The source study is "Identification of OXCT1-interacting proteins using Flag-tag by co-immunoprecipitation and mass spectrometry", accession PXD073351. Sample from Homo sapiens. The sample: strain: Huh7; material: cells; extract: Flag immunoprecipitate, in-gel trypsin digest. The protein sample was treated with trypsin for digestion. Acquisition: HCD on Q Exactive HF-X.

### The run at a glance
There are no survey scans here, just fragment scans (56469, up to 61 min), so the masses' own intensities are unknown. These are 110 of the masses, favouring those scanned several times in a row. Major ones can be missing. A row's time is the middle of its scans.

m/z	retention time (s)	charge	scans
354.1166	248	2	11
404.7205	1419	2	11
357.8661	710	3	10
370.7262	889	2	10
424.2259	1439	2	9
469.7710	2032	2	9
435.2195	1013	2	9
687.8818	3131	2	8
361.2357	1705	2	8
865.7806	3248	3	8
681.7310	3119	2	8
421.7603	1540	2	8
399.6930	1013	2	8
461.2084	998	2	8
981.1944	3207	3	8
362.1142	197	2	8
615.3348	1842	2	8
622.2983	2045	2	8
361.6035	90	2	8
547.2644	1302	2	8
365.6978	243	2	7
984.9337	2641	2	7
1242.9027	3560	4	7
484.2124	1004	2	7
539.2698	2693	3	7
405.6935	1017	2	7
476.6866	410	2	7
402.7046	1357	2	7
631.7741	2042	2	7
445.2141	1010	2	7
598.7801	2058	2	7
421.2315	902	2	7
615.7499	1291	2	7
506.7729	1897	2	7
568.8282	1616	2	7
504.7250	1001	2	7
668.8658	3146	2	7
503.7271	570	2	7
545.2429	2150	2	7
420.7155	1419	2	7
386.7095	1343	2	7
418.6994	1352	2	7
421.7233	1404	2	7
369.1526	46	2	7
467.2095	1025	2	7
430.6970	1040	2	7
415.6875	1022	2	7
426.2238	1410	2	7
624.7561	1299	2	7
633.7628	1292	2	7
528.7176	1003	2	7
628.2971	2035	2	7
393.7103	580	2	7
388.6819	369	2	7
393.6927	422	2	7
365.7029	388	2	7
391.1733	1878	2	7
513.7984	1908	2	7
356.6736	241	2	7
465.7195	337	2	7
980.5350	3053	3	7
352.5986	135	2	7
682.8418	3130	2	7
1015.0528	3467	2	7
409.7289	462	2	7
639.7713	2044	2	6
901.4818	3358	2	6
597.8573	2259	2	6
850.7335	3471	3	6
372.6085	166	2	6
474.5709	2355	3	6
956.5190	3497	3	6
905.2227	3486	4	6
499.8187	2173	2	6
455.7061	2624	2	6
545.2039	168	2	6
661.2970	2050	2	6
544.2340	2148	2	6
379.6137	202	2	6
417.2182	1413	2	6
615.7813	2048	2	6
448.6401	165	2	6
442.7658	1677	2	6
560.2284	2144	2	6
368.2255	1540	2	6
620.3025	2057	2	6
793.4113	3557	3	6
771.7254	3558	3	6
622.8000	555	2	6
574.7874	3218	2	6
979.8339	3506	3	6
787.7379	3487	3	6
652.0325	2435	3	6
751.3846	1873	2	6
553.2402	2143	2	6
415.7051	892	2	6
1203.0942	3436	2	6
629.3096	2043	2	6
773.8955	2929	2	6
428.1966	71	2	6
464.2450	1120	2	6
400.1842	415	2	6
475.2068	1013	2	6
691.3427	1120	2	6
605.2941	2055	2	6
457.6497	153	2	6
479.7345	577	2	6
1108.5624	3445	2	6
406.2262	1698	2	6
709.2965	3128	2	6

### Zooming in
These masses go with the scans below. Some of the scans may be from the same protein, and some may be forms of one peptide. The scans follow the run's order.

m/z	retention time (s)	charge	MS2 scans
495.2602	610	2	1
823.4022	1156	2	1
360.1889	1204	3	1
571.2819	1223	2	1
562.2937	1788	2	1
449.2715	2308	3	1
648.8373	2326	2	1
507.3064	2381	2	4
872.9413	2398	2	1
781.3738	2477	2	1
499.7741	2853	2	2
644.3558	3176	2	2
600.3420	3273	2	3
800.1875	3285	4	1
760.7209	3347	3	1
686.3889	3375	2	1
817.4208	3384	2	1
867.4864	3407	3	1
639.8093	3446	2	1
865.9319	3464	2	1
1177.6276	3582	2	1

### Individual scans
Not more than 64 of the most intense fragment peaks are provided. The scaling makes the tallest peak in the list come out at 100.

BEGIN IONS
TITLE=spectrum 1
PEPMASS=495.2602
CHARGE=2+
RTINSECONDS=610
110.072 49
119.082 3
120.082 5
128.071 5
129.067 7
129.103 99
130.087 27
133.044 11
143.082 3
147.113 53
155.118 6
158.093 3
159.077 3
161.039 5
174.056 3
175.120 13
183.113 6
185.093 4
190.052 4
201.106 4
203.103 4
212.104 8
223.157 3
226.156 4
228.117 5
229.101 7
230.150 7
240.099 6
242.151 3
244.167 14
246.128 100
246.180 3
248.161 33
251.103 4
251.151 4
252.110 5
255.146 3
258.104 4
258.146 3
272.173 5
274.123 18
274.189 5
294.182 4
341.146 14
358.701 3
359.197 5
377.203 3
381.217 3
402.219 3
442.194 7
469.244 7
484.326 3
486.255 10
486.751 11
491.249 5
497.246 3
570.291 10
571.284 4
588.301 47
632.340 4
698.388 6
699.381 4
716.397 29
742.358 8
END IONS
Proposed sequence: C[Carbamidomethyl]IKPNETK (firm, 99%)
From: Unconventional myosin-Ie (MYO1E, Q12965) (or a close relative)
Fragment annotation: 129.103 = y1-H2O; 130.087 = y1-NH3; 133.044 = a1; 147.113 = y1; 212.104 = internal PN; 226.156 = internal KP; 230.150 = y2-H2O; 246.128 = y4^2; 248.161 = y2; 274.123 = b2; 341.146 = internal PNE; 358.701 = y6^2; 359.197 = y3-H2O; 377.203 = y3; 402.219 = b3; 442.194 = internal PNET; 469.244 = internal KPNE; 486.255 = p-H2O^2; 486.751 = p-NH3^2; 491.249 = y4; 570.291 = y5-H2O; 588.301 = y5; 698.388 = y6-H2O; 716.397 = y6; 742.358 = b6

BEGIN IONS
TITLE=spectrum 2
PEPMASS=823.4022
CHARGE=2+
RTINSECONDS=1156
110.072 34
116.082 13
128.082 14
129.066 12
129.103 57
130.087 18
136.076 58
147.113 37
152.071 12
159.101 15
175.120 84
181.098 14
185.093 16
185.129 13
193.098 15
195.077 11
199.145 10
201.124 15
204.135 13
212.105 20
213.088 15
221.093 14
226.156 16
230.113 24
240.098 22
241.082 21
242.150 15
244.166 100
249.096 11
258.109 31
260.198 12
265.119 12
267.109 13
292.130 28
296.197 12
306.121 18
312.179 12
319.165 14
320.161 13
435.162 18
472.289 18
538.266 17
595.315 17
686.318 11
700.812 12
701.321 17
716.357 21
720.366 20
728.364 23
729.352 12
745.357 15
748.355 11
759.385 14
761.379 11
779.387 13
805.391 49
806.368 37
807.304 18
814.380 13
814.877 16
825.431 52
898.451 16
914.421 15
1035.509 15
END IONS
Proposed sequence: GVYQYHWQSHNVK (fair, 65%)
From: Unconventional myosin-Ie (MYO1E, Q12965), if the peptide is right
Fragment annotation: 110.072 = imm H; 129.103 = a2; 130.087 = y1-NH3; 136.076 = imm Y; 147.113 = y1; 320.161 = b3; 700.812 = b11^2; 745.357 = y11^2; 748.355 = b6; 814.380 = p-H2O^2; 814.877 = p-NH3^2; 898.451 = y7; 1035.509 = y8

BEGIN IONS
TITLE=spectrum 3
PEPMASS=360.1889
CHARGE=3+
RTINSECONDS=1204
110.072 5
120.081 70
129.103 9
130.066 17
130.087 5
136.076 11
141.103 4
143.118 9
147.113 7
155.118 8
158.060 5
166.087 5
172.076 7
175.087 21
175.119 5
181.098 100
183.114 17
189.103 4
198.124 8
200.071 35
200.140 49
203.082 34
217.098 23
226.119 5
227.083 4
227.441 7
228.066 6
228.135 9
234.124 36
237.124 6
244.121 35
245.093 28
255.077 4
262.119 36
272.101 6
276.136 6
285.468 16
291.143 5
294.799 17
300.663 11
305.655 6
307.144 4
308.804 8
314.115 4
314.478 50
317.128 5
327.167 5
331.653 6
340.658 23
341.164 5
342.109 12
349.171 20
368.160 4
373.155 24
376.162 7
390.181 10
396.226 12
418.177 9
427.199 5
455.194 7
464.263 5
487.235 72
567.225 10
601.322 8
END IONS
Proposed sequence: NLMQLNM[Oxidation]AK (fair, 75%)
From: Keratocan (KERA, O60938), if the peptide is right
Fragment annotation: 129.103 = y1-H2O; 130.087 = y1-NH3; 147.113 = y1; 200.140 = a2; 228.135 = b2; 341.164 = b3-H2O; 487.235 = b4

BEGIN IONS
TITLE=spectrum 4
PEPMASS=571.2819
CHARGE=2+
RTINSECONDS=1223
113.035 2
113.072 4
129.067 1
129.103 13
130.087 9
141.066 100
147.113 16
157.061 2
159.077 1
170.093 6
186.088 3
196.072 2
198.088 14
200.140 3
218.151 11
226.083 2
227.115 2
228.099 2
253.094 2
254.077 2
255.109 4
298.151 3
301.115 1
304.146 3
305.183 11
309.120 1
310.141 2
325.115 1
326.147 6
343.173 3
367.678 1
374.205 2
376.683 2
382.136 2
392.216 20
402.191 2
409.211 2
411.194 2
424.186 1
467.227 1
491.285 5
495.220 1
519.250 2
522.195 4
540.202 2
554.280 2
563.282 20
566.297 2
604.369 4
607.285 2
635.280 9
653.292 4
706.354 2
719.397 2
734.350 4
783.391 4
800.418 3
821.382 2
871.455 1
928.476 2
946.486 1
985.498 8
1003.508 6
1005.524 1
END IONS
Proposed sequence: no peptide assigned

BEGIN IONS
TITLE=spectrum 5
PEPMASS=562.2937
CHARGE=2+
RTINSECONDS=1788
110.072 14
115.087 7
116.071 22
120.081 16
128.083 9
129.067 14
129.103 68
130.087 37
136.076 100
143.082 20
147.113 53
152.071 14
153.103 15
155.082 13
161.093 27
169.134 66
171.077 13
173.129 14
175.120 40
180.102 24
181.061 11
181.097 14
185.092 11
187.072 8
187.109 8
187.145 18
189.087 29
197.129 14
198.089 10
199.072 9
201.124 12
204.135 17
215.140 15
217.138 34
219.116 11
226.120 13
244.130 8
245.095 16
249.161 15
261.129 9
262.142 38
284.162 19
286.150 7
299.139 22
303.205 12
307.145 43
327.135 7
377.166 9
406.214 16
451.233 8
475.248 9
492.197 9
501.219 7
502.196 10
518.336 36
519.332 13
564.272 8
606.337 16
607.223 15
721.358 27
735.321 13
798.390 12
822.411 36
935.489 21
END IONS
Proposed sequence: STLTDSLVC[Carbamidomethyl]K (good, 90%)
From: Elongation factor 2 (EEF2, P13639)
Fragment annotation: 129.103 = y1-H2O; 130.087 = y1-NH3; 147.113 = y1; 161.093 = a2; 171.077 = b2-H2O; 189.087 = b2; 284.162 = b3-H2O; 307.145 = y2; 406.214 = y3; 606.337 = y5; 721.358 = y6; 822.411 = y7; 935.489 = y8

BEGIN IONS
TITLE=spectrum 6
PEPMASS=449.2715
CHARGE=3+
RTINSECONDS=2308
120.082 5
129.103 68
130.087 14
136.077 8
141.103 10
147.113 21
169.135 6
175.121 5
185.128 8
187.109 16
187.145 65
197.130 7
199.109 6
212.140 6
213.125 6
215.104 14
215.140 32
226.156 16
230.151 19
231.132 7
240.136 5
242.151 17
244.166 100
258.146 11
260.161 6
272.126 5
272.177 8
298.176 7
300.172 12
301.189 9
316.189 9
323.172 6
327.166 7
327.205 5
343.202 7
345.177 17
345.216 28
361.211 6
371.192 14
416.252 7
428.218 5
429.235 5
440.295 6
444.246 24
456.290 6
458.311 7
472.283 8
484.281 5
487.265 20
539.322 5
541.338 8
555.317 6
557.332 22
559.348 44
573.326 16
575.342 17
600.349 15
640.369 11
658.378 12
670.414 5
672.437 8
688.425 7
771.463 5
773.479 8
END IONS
Proposed sequence: unknown

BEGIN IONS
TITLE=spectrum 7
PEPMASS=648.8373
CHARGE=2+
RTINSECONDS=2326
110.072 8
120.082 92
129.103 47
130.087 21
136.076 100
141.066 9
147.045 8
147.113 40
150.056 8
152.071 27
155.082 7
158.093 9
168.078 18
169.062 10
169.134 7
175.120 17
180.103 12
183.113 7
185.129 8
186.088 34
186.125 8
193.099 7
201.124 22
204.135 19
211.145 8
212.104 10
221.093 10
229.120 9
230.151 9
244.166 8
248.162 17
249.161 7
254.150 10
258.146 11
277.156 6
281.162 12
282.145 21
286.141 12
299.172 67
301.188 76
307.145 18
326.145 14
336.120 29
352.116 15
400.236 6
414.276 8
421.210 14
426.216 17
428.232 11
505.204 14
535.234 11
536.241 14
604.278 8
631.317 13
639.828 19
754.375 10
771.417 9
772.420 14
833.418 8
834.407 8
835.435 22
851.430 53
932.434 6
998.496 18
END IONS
Proposed sequence: QGLFP[Oxidation]NNYVTK (tentative, 40%)
From: Unconventional myosin-Ie (MYO1E, Q12965), if the peptide is right
Fragment annotation: 120.082 = imm F; 129.103 = y1-H2O; 130.087 = y1-NH3; 136.076 = imm Y; 147.113 = y1; 158.093 = a2; 168.078 = b2-H2O; 169.062 = b2-NH3; 183.113 = internal VT-H2O; 186.088 = b2; 201.124 = internal VT; 230.151 = y2-H2O; 248.162 = y2; 281.162 = b3-H2O; 282.145 = b3-NH3; 299.172 = b3; 426.216 = y7^2; 428.232 = b4-H2O; 505.204 = internal P[Oxidation]NNY; 604.278 = internal P[Oxidation]NNYV; 639.828 = p-H2O^2; 833.418 = y7-H2O; 834.407 = y7-NH3; 851.430 = y7; 932.434 = b8-H2O; 998.496 = y8

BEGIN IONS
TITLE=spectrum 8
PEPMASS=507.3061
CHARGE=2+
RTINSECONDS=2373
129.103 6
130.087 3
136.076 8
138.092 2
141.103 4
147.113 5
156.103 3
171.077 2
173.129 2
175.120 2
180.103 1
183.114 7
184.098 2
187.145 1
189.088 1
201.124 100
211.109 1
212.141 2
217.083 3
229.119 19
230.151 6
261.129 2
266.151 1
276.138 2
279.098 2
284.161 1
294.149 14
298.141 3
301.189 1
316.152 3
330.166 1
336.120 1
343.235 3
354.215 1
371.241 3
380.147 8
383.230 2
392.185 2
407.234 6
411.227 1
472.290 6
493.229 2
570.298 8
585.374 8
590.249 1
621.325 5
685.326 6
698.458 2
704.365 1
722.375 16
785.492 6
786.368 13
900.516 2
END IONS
Proposed sequence: LDSLLTPVR (firm, 99%)
From: Interferon regulatory factor 1 (IRF1, P10914)
Fragment annotation: 175.120 = y1; 201.124 = a2; 211.109 = b2-H2O; 229.119 = b2; 298.141 = b3-H2O; 316.152 = b3; 354.215 = y3-NH3; 371.241 = y3; 411.227 = b4-H2O; 472.290 = y4; 585.374 = y5; 698.458 = y6; 785.492 = y7; 900.516 = y8

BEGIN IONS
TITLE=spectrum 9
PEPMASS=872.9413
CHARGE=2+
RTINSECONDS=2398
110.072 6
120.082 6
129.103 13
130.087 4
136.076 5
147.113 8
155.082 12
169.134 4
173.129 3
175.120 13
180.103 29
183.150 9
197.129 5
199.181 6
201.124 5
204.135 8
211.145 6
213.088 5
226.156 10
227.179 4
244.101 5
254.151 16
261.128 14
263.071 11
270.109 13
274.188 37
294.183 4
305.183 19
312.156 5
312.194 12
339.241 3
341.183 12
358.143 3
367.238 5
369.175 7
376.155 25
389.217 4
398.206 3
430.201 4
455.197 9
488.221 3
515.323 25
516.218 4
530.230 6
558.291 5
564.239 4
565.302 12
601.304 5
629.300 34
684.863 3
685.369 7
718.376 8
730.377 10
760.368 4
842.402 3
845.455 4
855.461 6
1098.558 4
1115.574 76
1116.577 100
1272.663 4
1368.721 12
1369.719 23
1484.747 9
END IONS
Proposed sequence: no confident match

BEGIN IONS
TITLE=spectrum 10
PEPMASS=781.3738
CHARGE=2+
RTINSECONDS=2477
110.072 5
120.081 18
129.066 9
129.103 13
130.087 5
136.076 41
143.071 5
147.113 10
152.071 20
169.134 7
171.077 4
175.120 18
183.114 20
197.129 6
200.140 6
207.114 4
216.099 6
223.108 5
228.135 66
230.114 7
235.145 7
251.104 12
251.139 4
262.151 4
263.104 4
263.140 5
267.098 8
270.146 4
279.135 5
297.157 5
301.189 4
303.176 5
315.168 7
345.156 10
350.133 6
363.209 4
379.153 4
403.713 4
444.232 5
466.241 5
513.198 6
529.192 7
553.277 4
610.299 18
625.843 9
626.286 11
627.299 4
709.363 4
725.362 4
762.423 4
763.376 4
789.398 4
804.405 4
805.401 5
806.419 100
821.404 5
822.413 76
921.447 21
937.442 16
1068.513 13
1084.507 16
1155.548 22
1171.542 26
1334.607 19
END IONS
Proposed sequence: GAVYSFDP[Oxidation]VGSYQR (fair, 65%)
From: Proteasome subunit beta type-1 (PSMB1, P20618), if the peptide is right
Fragment annotation: 120.081 = imm F; 129.066 = b2; 136.076 = imm Y; 175.120 = y1; 200.140 = a3; 223.108 = internal YS-CO; 228.135 = b3; 235.145 = internal VY-CO; 251.104 = internal YS; 263.104 = internal FD; 263.140 = internal VY; 270.146 = internal P[Oxidation]VG; 303.176 = y2; 350.133 = internal SFD; 466.241 = y3; 513.198 = internal YSFD; 553.277 = y4; 610.299 = y5; 709.363 = y6; 804.405 = y7-H2O; 822.413 = y7; 937.442 = y8; 1084.507 = y9; 1171.542 = y10; 1334.607 = y11

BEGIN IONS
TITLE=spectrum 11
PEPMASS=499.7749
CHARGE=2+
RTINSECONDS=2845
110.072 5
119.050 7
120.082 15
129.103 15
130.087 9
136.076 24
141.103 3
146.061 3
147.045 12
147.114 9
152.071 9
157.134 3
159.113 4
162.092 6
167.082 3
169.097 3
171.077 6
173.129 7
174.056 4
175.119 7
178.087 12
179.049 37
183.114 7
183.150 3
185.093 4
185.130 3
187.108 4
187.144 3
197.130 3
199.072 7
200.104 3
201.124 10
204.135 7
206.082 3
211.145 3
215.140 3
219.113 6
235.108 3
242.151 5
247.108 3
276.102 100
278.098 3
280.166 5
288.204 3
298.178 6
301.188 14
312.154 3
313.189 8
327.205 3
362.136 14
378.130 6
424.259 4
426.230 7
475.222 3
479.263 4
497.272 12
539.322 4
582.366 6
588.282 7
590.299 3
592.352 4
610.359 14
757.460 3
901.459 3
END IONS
Proposed sequence: LPSIQAIPC[Carbamidomethyl] (firm, 99%)
From: Interferon regulatory factor 1 (IRF1, P10914)
Fragment annotation: 179.049 = y1; 183.150 = a2; 211.145 = b2; 276.102 = y2; 280.166 = b3-H2O; 298.178 = b3; 313.189 = internal IQA; 497.272 = internal PSIQA; 539.322 = b5; 582.366 = a6; 588.282 = y5; 592.352 = b6-H2O; 610.359 = b6

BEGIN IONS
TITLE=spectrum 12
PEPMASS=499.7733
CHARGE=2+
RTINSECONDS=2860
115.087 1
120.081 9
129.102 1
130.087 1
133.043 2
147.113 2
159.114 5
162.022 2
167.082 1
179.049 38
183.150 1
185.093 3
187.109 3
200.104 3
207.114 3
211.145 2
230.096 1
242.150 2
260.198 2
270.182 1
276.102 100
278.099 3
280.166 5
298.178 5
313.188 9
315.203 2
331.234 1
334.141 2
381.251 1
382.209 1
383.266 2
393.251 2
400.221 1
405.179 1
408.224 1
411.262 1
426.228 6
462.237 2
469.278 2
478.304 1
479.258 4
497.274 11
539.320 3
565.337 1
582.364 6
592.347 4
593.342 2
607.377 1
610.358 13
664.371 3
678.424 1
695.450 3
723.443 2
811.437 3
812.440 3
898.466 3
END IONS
The same precursor as scan 11 and at about the same time. Recurring here: scan 11's b2, b3, b5, b6, y1 and y2.
Proposed sequence: LPSIQAIPC[Carbamidomethyl] (firm, 99%)
From: Interferon regulatory factor 1 (IRF1, P10914)
Fragment annotation: 133.043 = imm C(cam); 167.082 = internal PS-H2O; 179.049 = y1; 183.150 = a2; 185.093 = internal PS; 200.104 = internal QA; 211.145 = b2; 242.150 = internal IQ; 270.182 = a3; 276.102 = y2; 280.166 = b3-H2O; 298.178 = b3; 313.188 = internal IQA; 383.266 = a4; 393.251 = b4-H2O; 400.221 = internal SIQA; 411.262 = b4; 497.274 = internal PSIQA; 539.320 = b5; 582.364 = a6; 592.347 = b6-H2O; 610.358 = b6; 695.450 = a7; 723.443 = b7

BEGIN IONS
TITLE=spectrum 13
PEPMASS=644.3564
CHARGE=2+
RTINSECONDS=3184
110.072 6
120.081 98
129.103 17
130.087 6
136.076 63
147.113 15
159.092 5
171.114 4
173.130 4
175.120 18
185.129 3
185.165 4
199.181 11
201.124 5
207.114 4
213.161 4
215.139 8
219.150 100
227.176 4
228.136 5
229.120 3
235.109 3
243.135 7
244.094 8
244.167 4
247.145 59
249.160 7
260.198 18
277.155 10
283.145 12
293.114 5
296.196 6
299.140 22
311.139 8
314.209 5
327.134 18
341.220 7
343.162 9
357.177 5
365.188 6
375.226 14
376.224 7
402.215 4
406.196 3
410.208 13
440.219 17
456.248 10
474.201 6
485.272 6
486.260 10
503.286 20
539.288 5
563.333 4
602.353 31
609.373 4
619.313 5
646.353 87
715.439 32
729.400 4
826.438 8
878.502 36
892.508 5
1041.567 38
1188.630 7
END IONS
Proposed sequence: VFYYLVQDLK (firm, 99%)
From: Protein mago nashi homolog (MAGOH, P61326) (or a close relative)
Fragment annotation: 120.081 = imm F; 129.103 = y1-H2O; 130.087 = y1-NH3; 136.076 = imm Y; 147.113 = y1; 185.165 = internal LV-CO; 201.124 = internal DL-CO; 213.161 = internal LV; 219.150 = a2; 228.136 = internal VQ; 229.120 = internal DL; 244.094 = internal QD; 247.145 = b2; 249.160 = internal YL-CO; 260.198 = y2; 277.155 = internal YL; 283.145 = internal FY-CO; 299.140 = internal YY-CO; 311.139 = internal FY; 327.134 = internal YY; 341.220 = internal LVQ; 343.162 = internal VQD; 357.177 = internal QDL; 375.226 = y3; 376.224 = internal YLV; 410.208 = b3; 440.219 = internal YYL; 456.248 = internal LVQD; 474.201 = internal FYY; 485.272 = y4-H2O; 486.260 = y4-NH3; 503.286 = y4; 539.288 = internal YYLV; 602.353 = y5; 715.439 = y6; 878.502 = y7; 1041.567 = y8; 1188.630 = y9

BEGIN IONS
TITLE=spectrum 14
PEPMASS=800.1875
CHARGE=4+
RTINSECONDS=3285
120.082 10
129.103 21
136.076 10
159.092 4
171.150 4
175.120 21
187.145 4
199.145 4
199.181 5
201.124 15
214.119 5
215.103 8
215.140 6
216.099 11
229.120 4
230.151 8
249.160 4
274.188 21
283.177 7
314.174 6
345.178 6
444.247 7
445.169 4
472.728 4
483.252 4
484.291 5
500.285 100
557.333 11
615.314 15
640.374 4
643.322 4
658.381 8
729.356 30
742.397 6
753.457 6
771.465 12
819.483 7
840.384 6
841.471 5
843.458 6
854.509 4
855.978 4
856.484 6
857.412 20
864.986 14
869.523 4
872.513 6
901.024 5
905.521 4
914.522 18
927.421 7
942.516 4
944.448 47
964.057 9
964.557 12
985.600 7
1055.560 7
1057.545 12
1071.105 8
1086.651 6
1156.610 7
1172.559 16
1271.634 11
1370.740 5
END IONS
Proposed sequence: TKDVLTITLTPK[Carbamidomethyl]VTC[Carbamidomethyl]VVVDISQNDPEVR (fair, 70%)
Fragment annotation: 171.150 = internal VV-CO; 175.120 = y1; 187.145 = internal LT-CO; 199.145 = internal VV; 201.124 = internal VT; 215.103 = internal DV; 215.140 = internal LT; 216.099 = internal SQ; 229.120 = internal DI; 230.151 = b2; 274.188 = y2; 283.177 = internal PK[Carbamidomethyl]; 314.174 = internal VVD; 345.178 = b3; 444.247 = b4; 445.169 = internal SQND; 472.728 = y8^2; 500.285 = y4; 557.333 = b5; 615.314 = y5; 640.374 = b6-H2O; 643.322 = internal PK[Carbamidomethyl]VTC[Carbamidomethyl]; 658.381 = b6; 729.356 = y6; 742.397 = internal PK[Carbamidomethyl]VTC[Carbamidomethyl]V; 753.457 = b7-H2O; 771.465 = b7; 840.384 = y7-NH3; 854.509 = b8-H2O; 855.978 = b15-H2O^2; 856.484 = b15-H2O^2+i; 857.412 = y7; 864.986 = b15^2; 872.513 = b8; 905.521 = b16-H2O^2; 914.522 = b16^2; 927.421 = y8-NH3; 944.448 = y8; 964.057 = b17^2; 964.557 = b17^2+i; 985.600 = b9; 1071.105 = b19^2; 1086.651 = b10; 1172.559 = y10; 1271.634 = y11

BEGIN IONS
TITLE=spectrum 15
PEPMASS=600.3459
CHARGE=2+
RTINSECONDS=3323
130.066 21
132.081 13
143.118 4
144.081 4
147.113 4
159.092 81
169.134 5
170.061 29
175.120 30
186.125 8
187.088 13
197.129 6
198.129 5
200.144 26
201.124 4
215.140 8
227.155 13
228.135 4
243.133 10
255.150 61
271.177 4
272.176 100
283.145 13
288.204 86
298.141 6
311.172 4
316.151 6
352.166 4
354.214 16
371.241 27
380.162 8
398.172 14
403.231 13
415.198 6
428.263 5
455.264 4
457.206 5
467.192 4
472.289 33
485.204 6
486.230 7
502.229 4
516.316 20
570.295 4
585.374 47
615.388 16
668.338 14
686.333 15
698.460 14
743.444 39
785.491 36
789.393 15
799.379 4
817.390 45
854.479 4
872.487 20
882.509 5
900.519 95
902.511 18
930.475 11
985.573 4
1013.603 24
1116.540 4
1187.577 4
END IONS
Against scan 8, this peptide measures about 186.08 Da heavier. Recurring here: that scan's y1, y3, y4, y5, y6, y7 and y8. Shifted by that mass: scan 8's b2 to 415.198 (b3 here), b3 to 502.229 (b4 here).
Proposed sequence: WLDSLLTPVR (firm, 99%)
From: Interferon regulatory factor 1 (IRF1, P10914)
Fragment annotation: 159.092 = imm W; 169.134 = internal PV-CO; 175.120 = y1; 197.129 = internal PV; 201.124 = internal SL; 215.140 = internal LT; 272.176 = a2; 298.141 = internal LDS-H2O; 316.151 = internal LDS; 354.214 = y3-NH3; 371.241 = y3; 415.198 = b3; 455.264 = y4-NH3; 472.289 = y4; 502.229 = b4; 585.374 = y5; 698.460 = y6; 785.491 = y7; 882.509 = y8-H2O; 900.519 = y8; 1013.603 = y9

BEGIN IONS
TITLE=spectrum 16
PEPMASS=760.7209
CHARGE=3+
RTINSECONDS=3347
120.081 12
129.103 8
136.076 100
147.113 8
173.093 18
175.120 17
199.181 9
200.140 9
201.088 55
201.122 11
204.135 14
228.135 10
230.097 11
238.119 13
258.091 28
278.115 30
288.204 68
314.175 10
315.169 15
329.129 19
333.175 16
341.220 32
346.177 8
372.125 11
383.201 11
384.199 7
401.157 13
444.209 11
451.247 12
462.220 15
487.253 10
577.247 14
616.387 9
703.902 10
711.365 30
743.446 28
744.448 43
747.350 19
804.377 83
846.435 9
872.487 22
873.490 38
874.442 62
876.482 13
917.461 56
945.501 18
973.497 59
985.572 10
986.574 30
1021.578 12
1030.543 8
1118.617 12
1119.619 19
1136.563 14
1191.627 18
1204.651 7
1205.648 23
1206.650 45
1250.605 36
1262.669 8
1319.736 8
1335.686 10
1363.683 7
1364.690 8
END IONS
Proposed sequence: RFFPYYVYNIIGGLDEEGK (firm, 99%)
From: Proteasome subunit beta type-1 (PSMB1, P20618)
Fragment annotation: 120.081 = imm F; 129.103 = y1-H2O; 136.076 = imm Y; 147.113 = y1; 200.140 = internal NI-CO; 204.135 = y2; 228.135 = internal NI; 278.115 = internal YN; 315.169 = y3-H2O; 333.175 = y3; 341.220 = internal NII; 444.209 = y4-H2O; 451.247 = b3; 462.220 = y4; 487.253 = b7^2; 577.247 = y5; 711.365 = b5; 747.350 = y7; 804.377 = y8; 917.461 = y9; 945.501 = a7; 973.497 = b7; 1030.543 = y10; 1136.563 = b8; 1250.605 = b9; 1335.686 = a10; 1363.683 = b10; 1364.690 = b10+i

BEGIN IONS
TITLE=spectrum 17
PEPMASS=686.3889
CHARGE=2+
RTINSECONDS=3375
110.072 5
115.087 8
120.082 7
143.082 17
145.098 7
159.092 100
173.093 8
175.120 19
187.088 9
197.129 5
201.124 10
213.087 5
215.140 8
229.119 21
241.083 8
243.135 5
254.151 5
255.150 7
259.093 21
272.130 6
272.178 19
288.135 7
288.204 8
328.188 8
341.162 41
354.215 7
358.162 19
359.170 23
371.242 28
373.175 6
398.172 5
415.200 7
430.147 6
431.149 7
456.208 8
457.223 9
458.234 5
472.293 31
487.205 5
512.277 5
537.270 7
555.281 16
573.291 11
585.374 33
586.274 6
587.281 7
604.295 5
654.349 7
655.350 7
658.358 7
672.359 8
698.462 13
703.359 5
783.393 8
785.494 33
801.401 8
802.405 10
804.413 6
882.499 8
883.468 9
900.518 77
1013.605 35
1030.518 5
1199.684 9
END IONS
Against scan 15, this peptide measures about 172.09 Da heavier. Recurring here: that scan's y1, y3, y4, y5, y6, y7, y8 and y9. Moved by the same mass: scan 15's b3 to 587.281 (b5 here).
Proposed sequence: ATWLDSLLTPVR (firm, 99%)
From: Interferon regulatory factor 1 (IRF1, P10914)
Fragment annotation: 145.098 = a2; 159.092 = imm W; 173.093 = b2; 175.120 = y1; 197.129 = internal PV; 201.124 = internal SL; 215.140 = internal LT; 229.119 = internal LD; 288.135 = internal TW; 341.162 = b3-H2O; 354.215 = y3-NH3; 359.170 = b3; 371.242 = y3; 415.200 = internal WLD; 472.293 = y4; 585.374 = y5; 587.281 = b5; 698.462 = y6; 785.494 = y7; 900.518 = y8; 1013.605 = y9; 1199.684 = y10

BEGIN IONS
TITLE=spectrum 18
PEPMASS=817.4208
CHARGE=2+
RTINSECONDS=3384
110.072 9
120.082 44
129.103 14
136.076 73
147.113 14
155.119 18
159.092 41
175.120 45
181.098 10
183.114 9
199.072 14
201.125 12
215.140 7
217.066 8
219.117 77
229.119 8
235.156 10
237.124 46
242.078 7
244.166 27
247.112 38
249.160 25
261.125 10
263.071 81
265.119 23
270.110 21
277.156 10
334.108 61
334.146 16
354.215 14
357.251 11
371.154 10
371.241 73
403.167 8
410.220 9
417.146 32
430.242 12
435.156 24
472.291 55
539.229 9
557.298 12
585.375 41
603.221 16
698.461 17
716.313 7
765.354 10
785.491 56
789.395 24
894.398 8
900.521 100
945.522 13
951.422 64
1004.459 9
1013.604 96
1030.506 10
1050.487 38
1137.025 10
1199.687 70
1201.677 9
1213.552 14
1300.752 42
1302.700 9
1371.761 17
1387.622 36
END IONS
Against scan 17, this peptide measures about 262.06 Da heavier. The peaks in common include that scan's y3, y4, y5, y6, y7, y8, y9 and y10. Moved by the same mass: that scan's b2 to 435.156 (b4 here).
Proposed sequence: M[Oxidation]DATWLDSLLTPVR (firm, 99%)
From: Interferon regulatory factor 1 (IRF1, P10914)
Fragment annotation: 159.092 = imm W; 175.120 = y1; 183.114 = internal SL-H2O; 199.072 = b2-CH4SO; 201.125 = internal SL; 215.140 = internal LT; 229.119 = internal LD; 263.071 = b2; 270.110 = b3-CH4SO; 334.108 = b3; 354.215 = y3-NH3; 371.241 = y3; 417.146 = b4-H2O; 435.156 = b4; 472.291 = y4; 585.375 = y5; 603.221 = b5-H2O; 698.461 = y6; 716.313 = b6-H2O; 785.491 = y7; 900.521 = y8; 1013.604 = y9; 1199.687 = y10; 1371.761 = y12

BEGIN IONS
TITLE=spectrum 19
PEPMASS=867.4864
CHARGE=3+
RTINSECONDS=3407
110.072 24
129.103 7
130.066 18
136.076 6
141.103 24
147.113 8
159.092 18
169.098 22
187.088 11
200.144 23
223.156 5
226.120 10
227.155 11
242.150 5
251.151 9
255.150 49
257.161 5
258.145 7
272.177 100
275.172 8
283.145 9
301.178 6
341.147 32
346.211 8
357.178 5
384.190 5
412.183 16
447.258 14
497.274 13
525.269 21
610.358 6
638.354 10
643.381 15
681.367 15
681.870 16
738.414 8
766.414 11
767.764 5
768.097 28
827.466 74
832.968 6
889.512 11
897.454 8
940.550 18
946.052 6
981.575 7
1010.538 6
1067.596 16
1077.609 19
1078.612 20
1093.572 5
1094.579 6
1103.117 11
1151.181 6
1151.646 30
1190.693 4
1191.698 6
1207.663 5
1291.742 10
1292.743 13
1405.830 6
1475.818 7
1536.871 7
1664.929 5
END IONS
Proposed sequence: WLPAGDALLQMITIHLPSPVTAQK (good, 90%)
From: Elongation factor 2 (EEF2, P13639)
Fragment annotation: 110.072 = imm H; 129.103 = y1-H2O; 147.113 = y1; 159.092 = imm W; 226.120 = internal PAG; 257.161 = y2-H2O; 258.145 = y2-NH3; 272.177 = a2; 275.172 = y2; 341.147 = internal PAGD; 346.211 = y3; 357.178 = internal GDAL; 412.183 = internal PAGDA; 447.258 = y4; 497.274 = internal PVTAQ; 525.269 = internal PAGDAL; 643.381 = y6; 767.764 = y22^3; 827.466 = y8; 940.550 = y9; 1077.609 = y10; 1078.612 = y10+i; 1190.693 = y11; 1191.698 = y11+i; 1291.742 = y12; 1292.743 = y12+i

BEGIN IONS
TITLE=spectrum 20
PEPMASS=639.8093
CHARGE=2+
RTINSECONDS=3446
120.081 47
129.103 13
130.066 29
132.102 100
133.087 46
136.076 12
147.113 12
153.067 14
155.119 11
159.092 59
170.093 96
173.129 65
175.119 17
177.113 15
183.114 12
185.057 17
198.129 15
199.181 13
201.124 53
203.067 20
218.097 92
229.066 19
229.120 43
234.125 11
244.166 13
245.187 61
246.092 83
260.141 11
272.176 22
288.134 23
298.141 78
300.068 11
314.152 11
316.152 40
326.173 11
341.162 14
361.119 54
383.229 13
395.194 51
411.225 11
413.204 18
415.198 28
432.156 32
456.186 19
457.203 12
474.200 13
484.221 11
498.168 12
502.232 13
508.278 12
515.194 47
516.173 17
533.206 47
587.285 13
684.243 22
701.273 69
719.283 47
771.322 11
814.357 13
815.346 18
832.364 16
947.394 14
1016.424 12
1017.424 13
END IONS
Proposed sequence: NMDATWLDSLL (firm, 99%)
From: Interferon regulatory factor 1 (IRF1, P10914)
Fragment annotation: 132.102 = y1; 159.092 = imm W; 173.129 = internal SL-CO; 183.114 = internal SL-H2O; 185.057 = internal DS-H2O; 201.124 = internal SL; 203.067 = internal DS; 218.097 = a2; 229.066 = b2-NH3; 229.120 = internal LD; 245.187 = y2; 246.092 = b2; 260.141 = internal TW-CO; 288.134 = internal TW; 298.141 = internal LDS-H2O; 316.152 = internal LDS; 361.119 = b3; 415.198 = internal WLD; 432.156 = b4; 474.200 = internal DATW; 502.232 = internal WLDS; 515.194 = b5-H2O; 516.173 = b5-NH3; 533.206 = b5; 701.273 = b6-H2O; 719.283 = b6; 814.357 = b7-H2O; 815.346 = b7-NH3; 832.364 = b7; 947.394 = b8; 1016.424 = b9-H2O; 1017.424 = b9-H2O+i

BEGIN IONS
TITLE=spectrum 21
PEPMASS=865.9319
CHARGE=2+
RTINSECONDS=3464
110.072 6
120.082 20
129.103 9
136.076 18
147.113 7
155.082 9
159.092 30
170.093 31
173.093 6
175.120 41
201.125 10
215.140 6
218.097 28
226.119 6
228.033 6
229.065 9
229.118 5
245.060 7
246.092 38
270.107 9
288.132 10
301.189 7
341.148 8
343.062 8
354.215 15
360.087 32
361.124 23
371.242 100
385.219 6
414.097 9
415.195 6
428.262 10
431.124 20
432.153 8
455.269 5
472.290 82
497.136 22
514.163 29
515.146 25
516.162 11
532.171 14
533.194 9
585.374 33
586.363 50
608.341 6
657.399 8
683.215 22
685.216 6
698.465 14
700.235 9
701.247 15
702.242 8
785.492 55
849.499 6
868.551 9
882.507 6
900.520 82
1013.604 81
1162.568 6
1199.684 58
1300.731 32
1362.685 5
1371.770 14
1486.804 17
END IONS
Against scan 18, the neutral mass is about 97.02 Da heavier. Shared peaks include that scan's y4, y5, y6, y7, y8, y9, y10 and y12. Shifted by that mass: scan 18's b2 to 360.087 (b3 here), b3 to 431.124 (b4 here), b4 to 532.171 (b5 here).
Proposed sequence: N[Ammonia-loss]M[Oxidation]DATWLDSLLTPVR (good, 90%)
From: Interferon regulatory factor 1 (IRF1, P10914)
Fragment annotation: 155.082 = internal AT-H2O; 159.092 = imm W; 173.093 = internal AT; 175.120 = y1; 201.125 = internal SL; 215.140 = internal LT; 228.033 = b2-NH3; 229.118 = internal LD; 245.060 = b2; 343.062 = b3-NH3; 354.215 = y3-NH3; 360.087 = b3; 371.242 = y3; 414.097 = b4-NH3; 431.124 = b4; 472.290 = y4; 514.163 = b5-H2O; 515.146 = b5-NH3; 532.171 = b5; 585.374 = y5; 698.465 = y6; 785.492 = y7; 882.507 = y8-H2O; 900.520 = y8; 1013.604 = y9; 1199.684 = y10; 1300.731 = y11; 1371.770 = y12; 1486.804 = y13

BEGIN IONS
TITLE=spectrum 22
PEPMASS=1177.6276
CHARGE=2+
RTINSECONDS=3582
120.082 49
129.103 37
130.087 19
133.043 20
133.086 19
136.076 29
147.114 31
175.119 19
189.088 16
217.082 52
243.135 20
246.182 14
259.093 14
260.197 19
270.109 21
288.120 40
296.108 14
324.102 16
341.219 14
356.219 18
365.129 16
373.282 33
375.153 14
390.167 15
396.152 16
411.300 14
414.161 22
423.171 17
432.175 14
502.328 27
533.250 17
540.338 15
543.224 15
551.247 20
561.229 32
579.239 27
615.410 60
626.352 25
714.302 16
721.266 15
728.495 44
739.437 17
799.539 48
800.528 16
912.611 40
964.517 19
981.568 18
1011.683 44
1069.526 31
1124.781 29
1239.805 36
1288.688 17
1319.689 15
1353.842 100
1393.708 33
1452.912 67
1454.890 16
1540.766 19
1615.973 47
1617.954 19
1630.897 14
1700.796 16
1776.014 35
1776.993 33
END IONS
Proposed sequence: SEASGFC[Carbamidomethyl]YVNDIVLAILELLK (firm, 99%)
From: Histone deacetylase 2 (HDAC2, Q92769) (or a close relative)
Fragment annotation: 120.082 = imm F; 129.103 = y1-H2O; 130.087 = y1-NH3; 133.043 = imm C(cam); 136.076 = imm Y; 147.114 = y1; 189.088 = a2; 217.082 = b2; 243.135 = internal LE; 260.197 = y2; 270.109 = b3-H2O; 288.120 = b3; 296.108 = internal C[Carbamidomethyl]Y-CO; 324.102 = internal C[Carbamidomethyl]Y; 356.219 = internal ILE; 365.129 = internal GFC[Carbamidomethyl]; 373.282 = y3; 375.153 = b4; 411.300 = internal LAIL; 414.161 = b5-H2O; 423.171 = internal C[Carbamidomethyl]YV; 432.175 = b5; 502.328 = y4; 551.247 = a6; 561.229 = b6-H2O; 579.239 = b6; 615.410 = y5; 721.266 = b7-H2O; 728.495 = y6; 799.539 = y7; 912.611 = y8; 1011.683 = y9; 1124.781 = y10; 1239.805 = y11; 1353.842 = y12; 1452.912 = y13; 1615.973 = y14; 1776.014 = y15

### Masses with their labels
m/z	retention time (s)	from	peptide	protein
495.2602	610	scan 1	C[Carbamidomethyl]IKPNETK	MYO1E (or a close relative)
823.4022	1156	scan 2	GVYQYHWQSHNVK (uncertain)	MYO1E, if the peptide is right
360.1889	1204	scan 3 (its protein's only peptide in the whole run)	NLMQLNM[Oxidation]AK (uncertain)	KERA, if the peptide is right (rests on one peptide)
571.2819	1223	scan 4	unassigned	-
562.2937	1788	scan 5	STLTDSLVC[Carbamidomethyl]K	EEF2
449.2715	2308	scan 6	unassigned	-
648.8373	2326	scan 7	QGLFP[Oxidation]NNYVTK (only a guess)	MYO1E, if the peptide is right
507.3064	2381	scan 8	LDSLLTPVR	IRF1
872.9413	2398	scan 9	unassigned	-
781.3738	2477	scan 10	GAVYSFDP[Oxidation]VGSYQR (uncertain)	PSMB1, if the peptide is right
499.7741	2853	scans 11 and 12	LPSIQAIPC[Carbamidomethyl]	IRF1
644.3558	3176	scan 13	VFYYLVQDLK	MAGOH (or a close relative)
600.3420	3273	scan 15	WLDSLLTPVR	IRF1
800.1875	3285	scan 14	TKDVLTITLTPK[Carbamidomethyl]VTC[Carbamidomethyl]VVVDISQNDPEVR (uncertain)	-
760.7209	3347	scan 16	RFFPYYVYNIIGGLDEEGK	PSMB1
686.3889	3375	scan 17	ATWLDSLLTPVR	IRF1
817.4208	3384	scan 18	M[Oxidation]DATWLDSLLTPVR	IRF1
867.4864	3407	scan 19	WLPAGDALLQMITIHLPSPVTAQK	EEF2
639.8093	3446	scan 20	NMDATWLDSLL	IRF1
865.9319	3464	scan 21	N[Ammonia-loss]M[Oxidation]DATWLDSLLTPVR	IRF1
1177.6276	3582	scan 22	SEASGFC[Carbamidomethyl]YVNDIVLAILELLK	HDAC2 (or a close relative)

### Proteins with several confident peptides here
- Scans 5 and 19: 2 peptides of Elongation factor 2 (EEF2, P13639). These scans cover residues 33-42 and 343-366 of its 858 residues.
- Scans 8, 11, 12, 15, 17, 18, 20 and 21: 7 peptides of Interferon regulatory factor 1 (IRF1, P10914). These scans cover residues 300-323 of its 325 residues.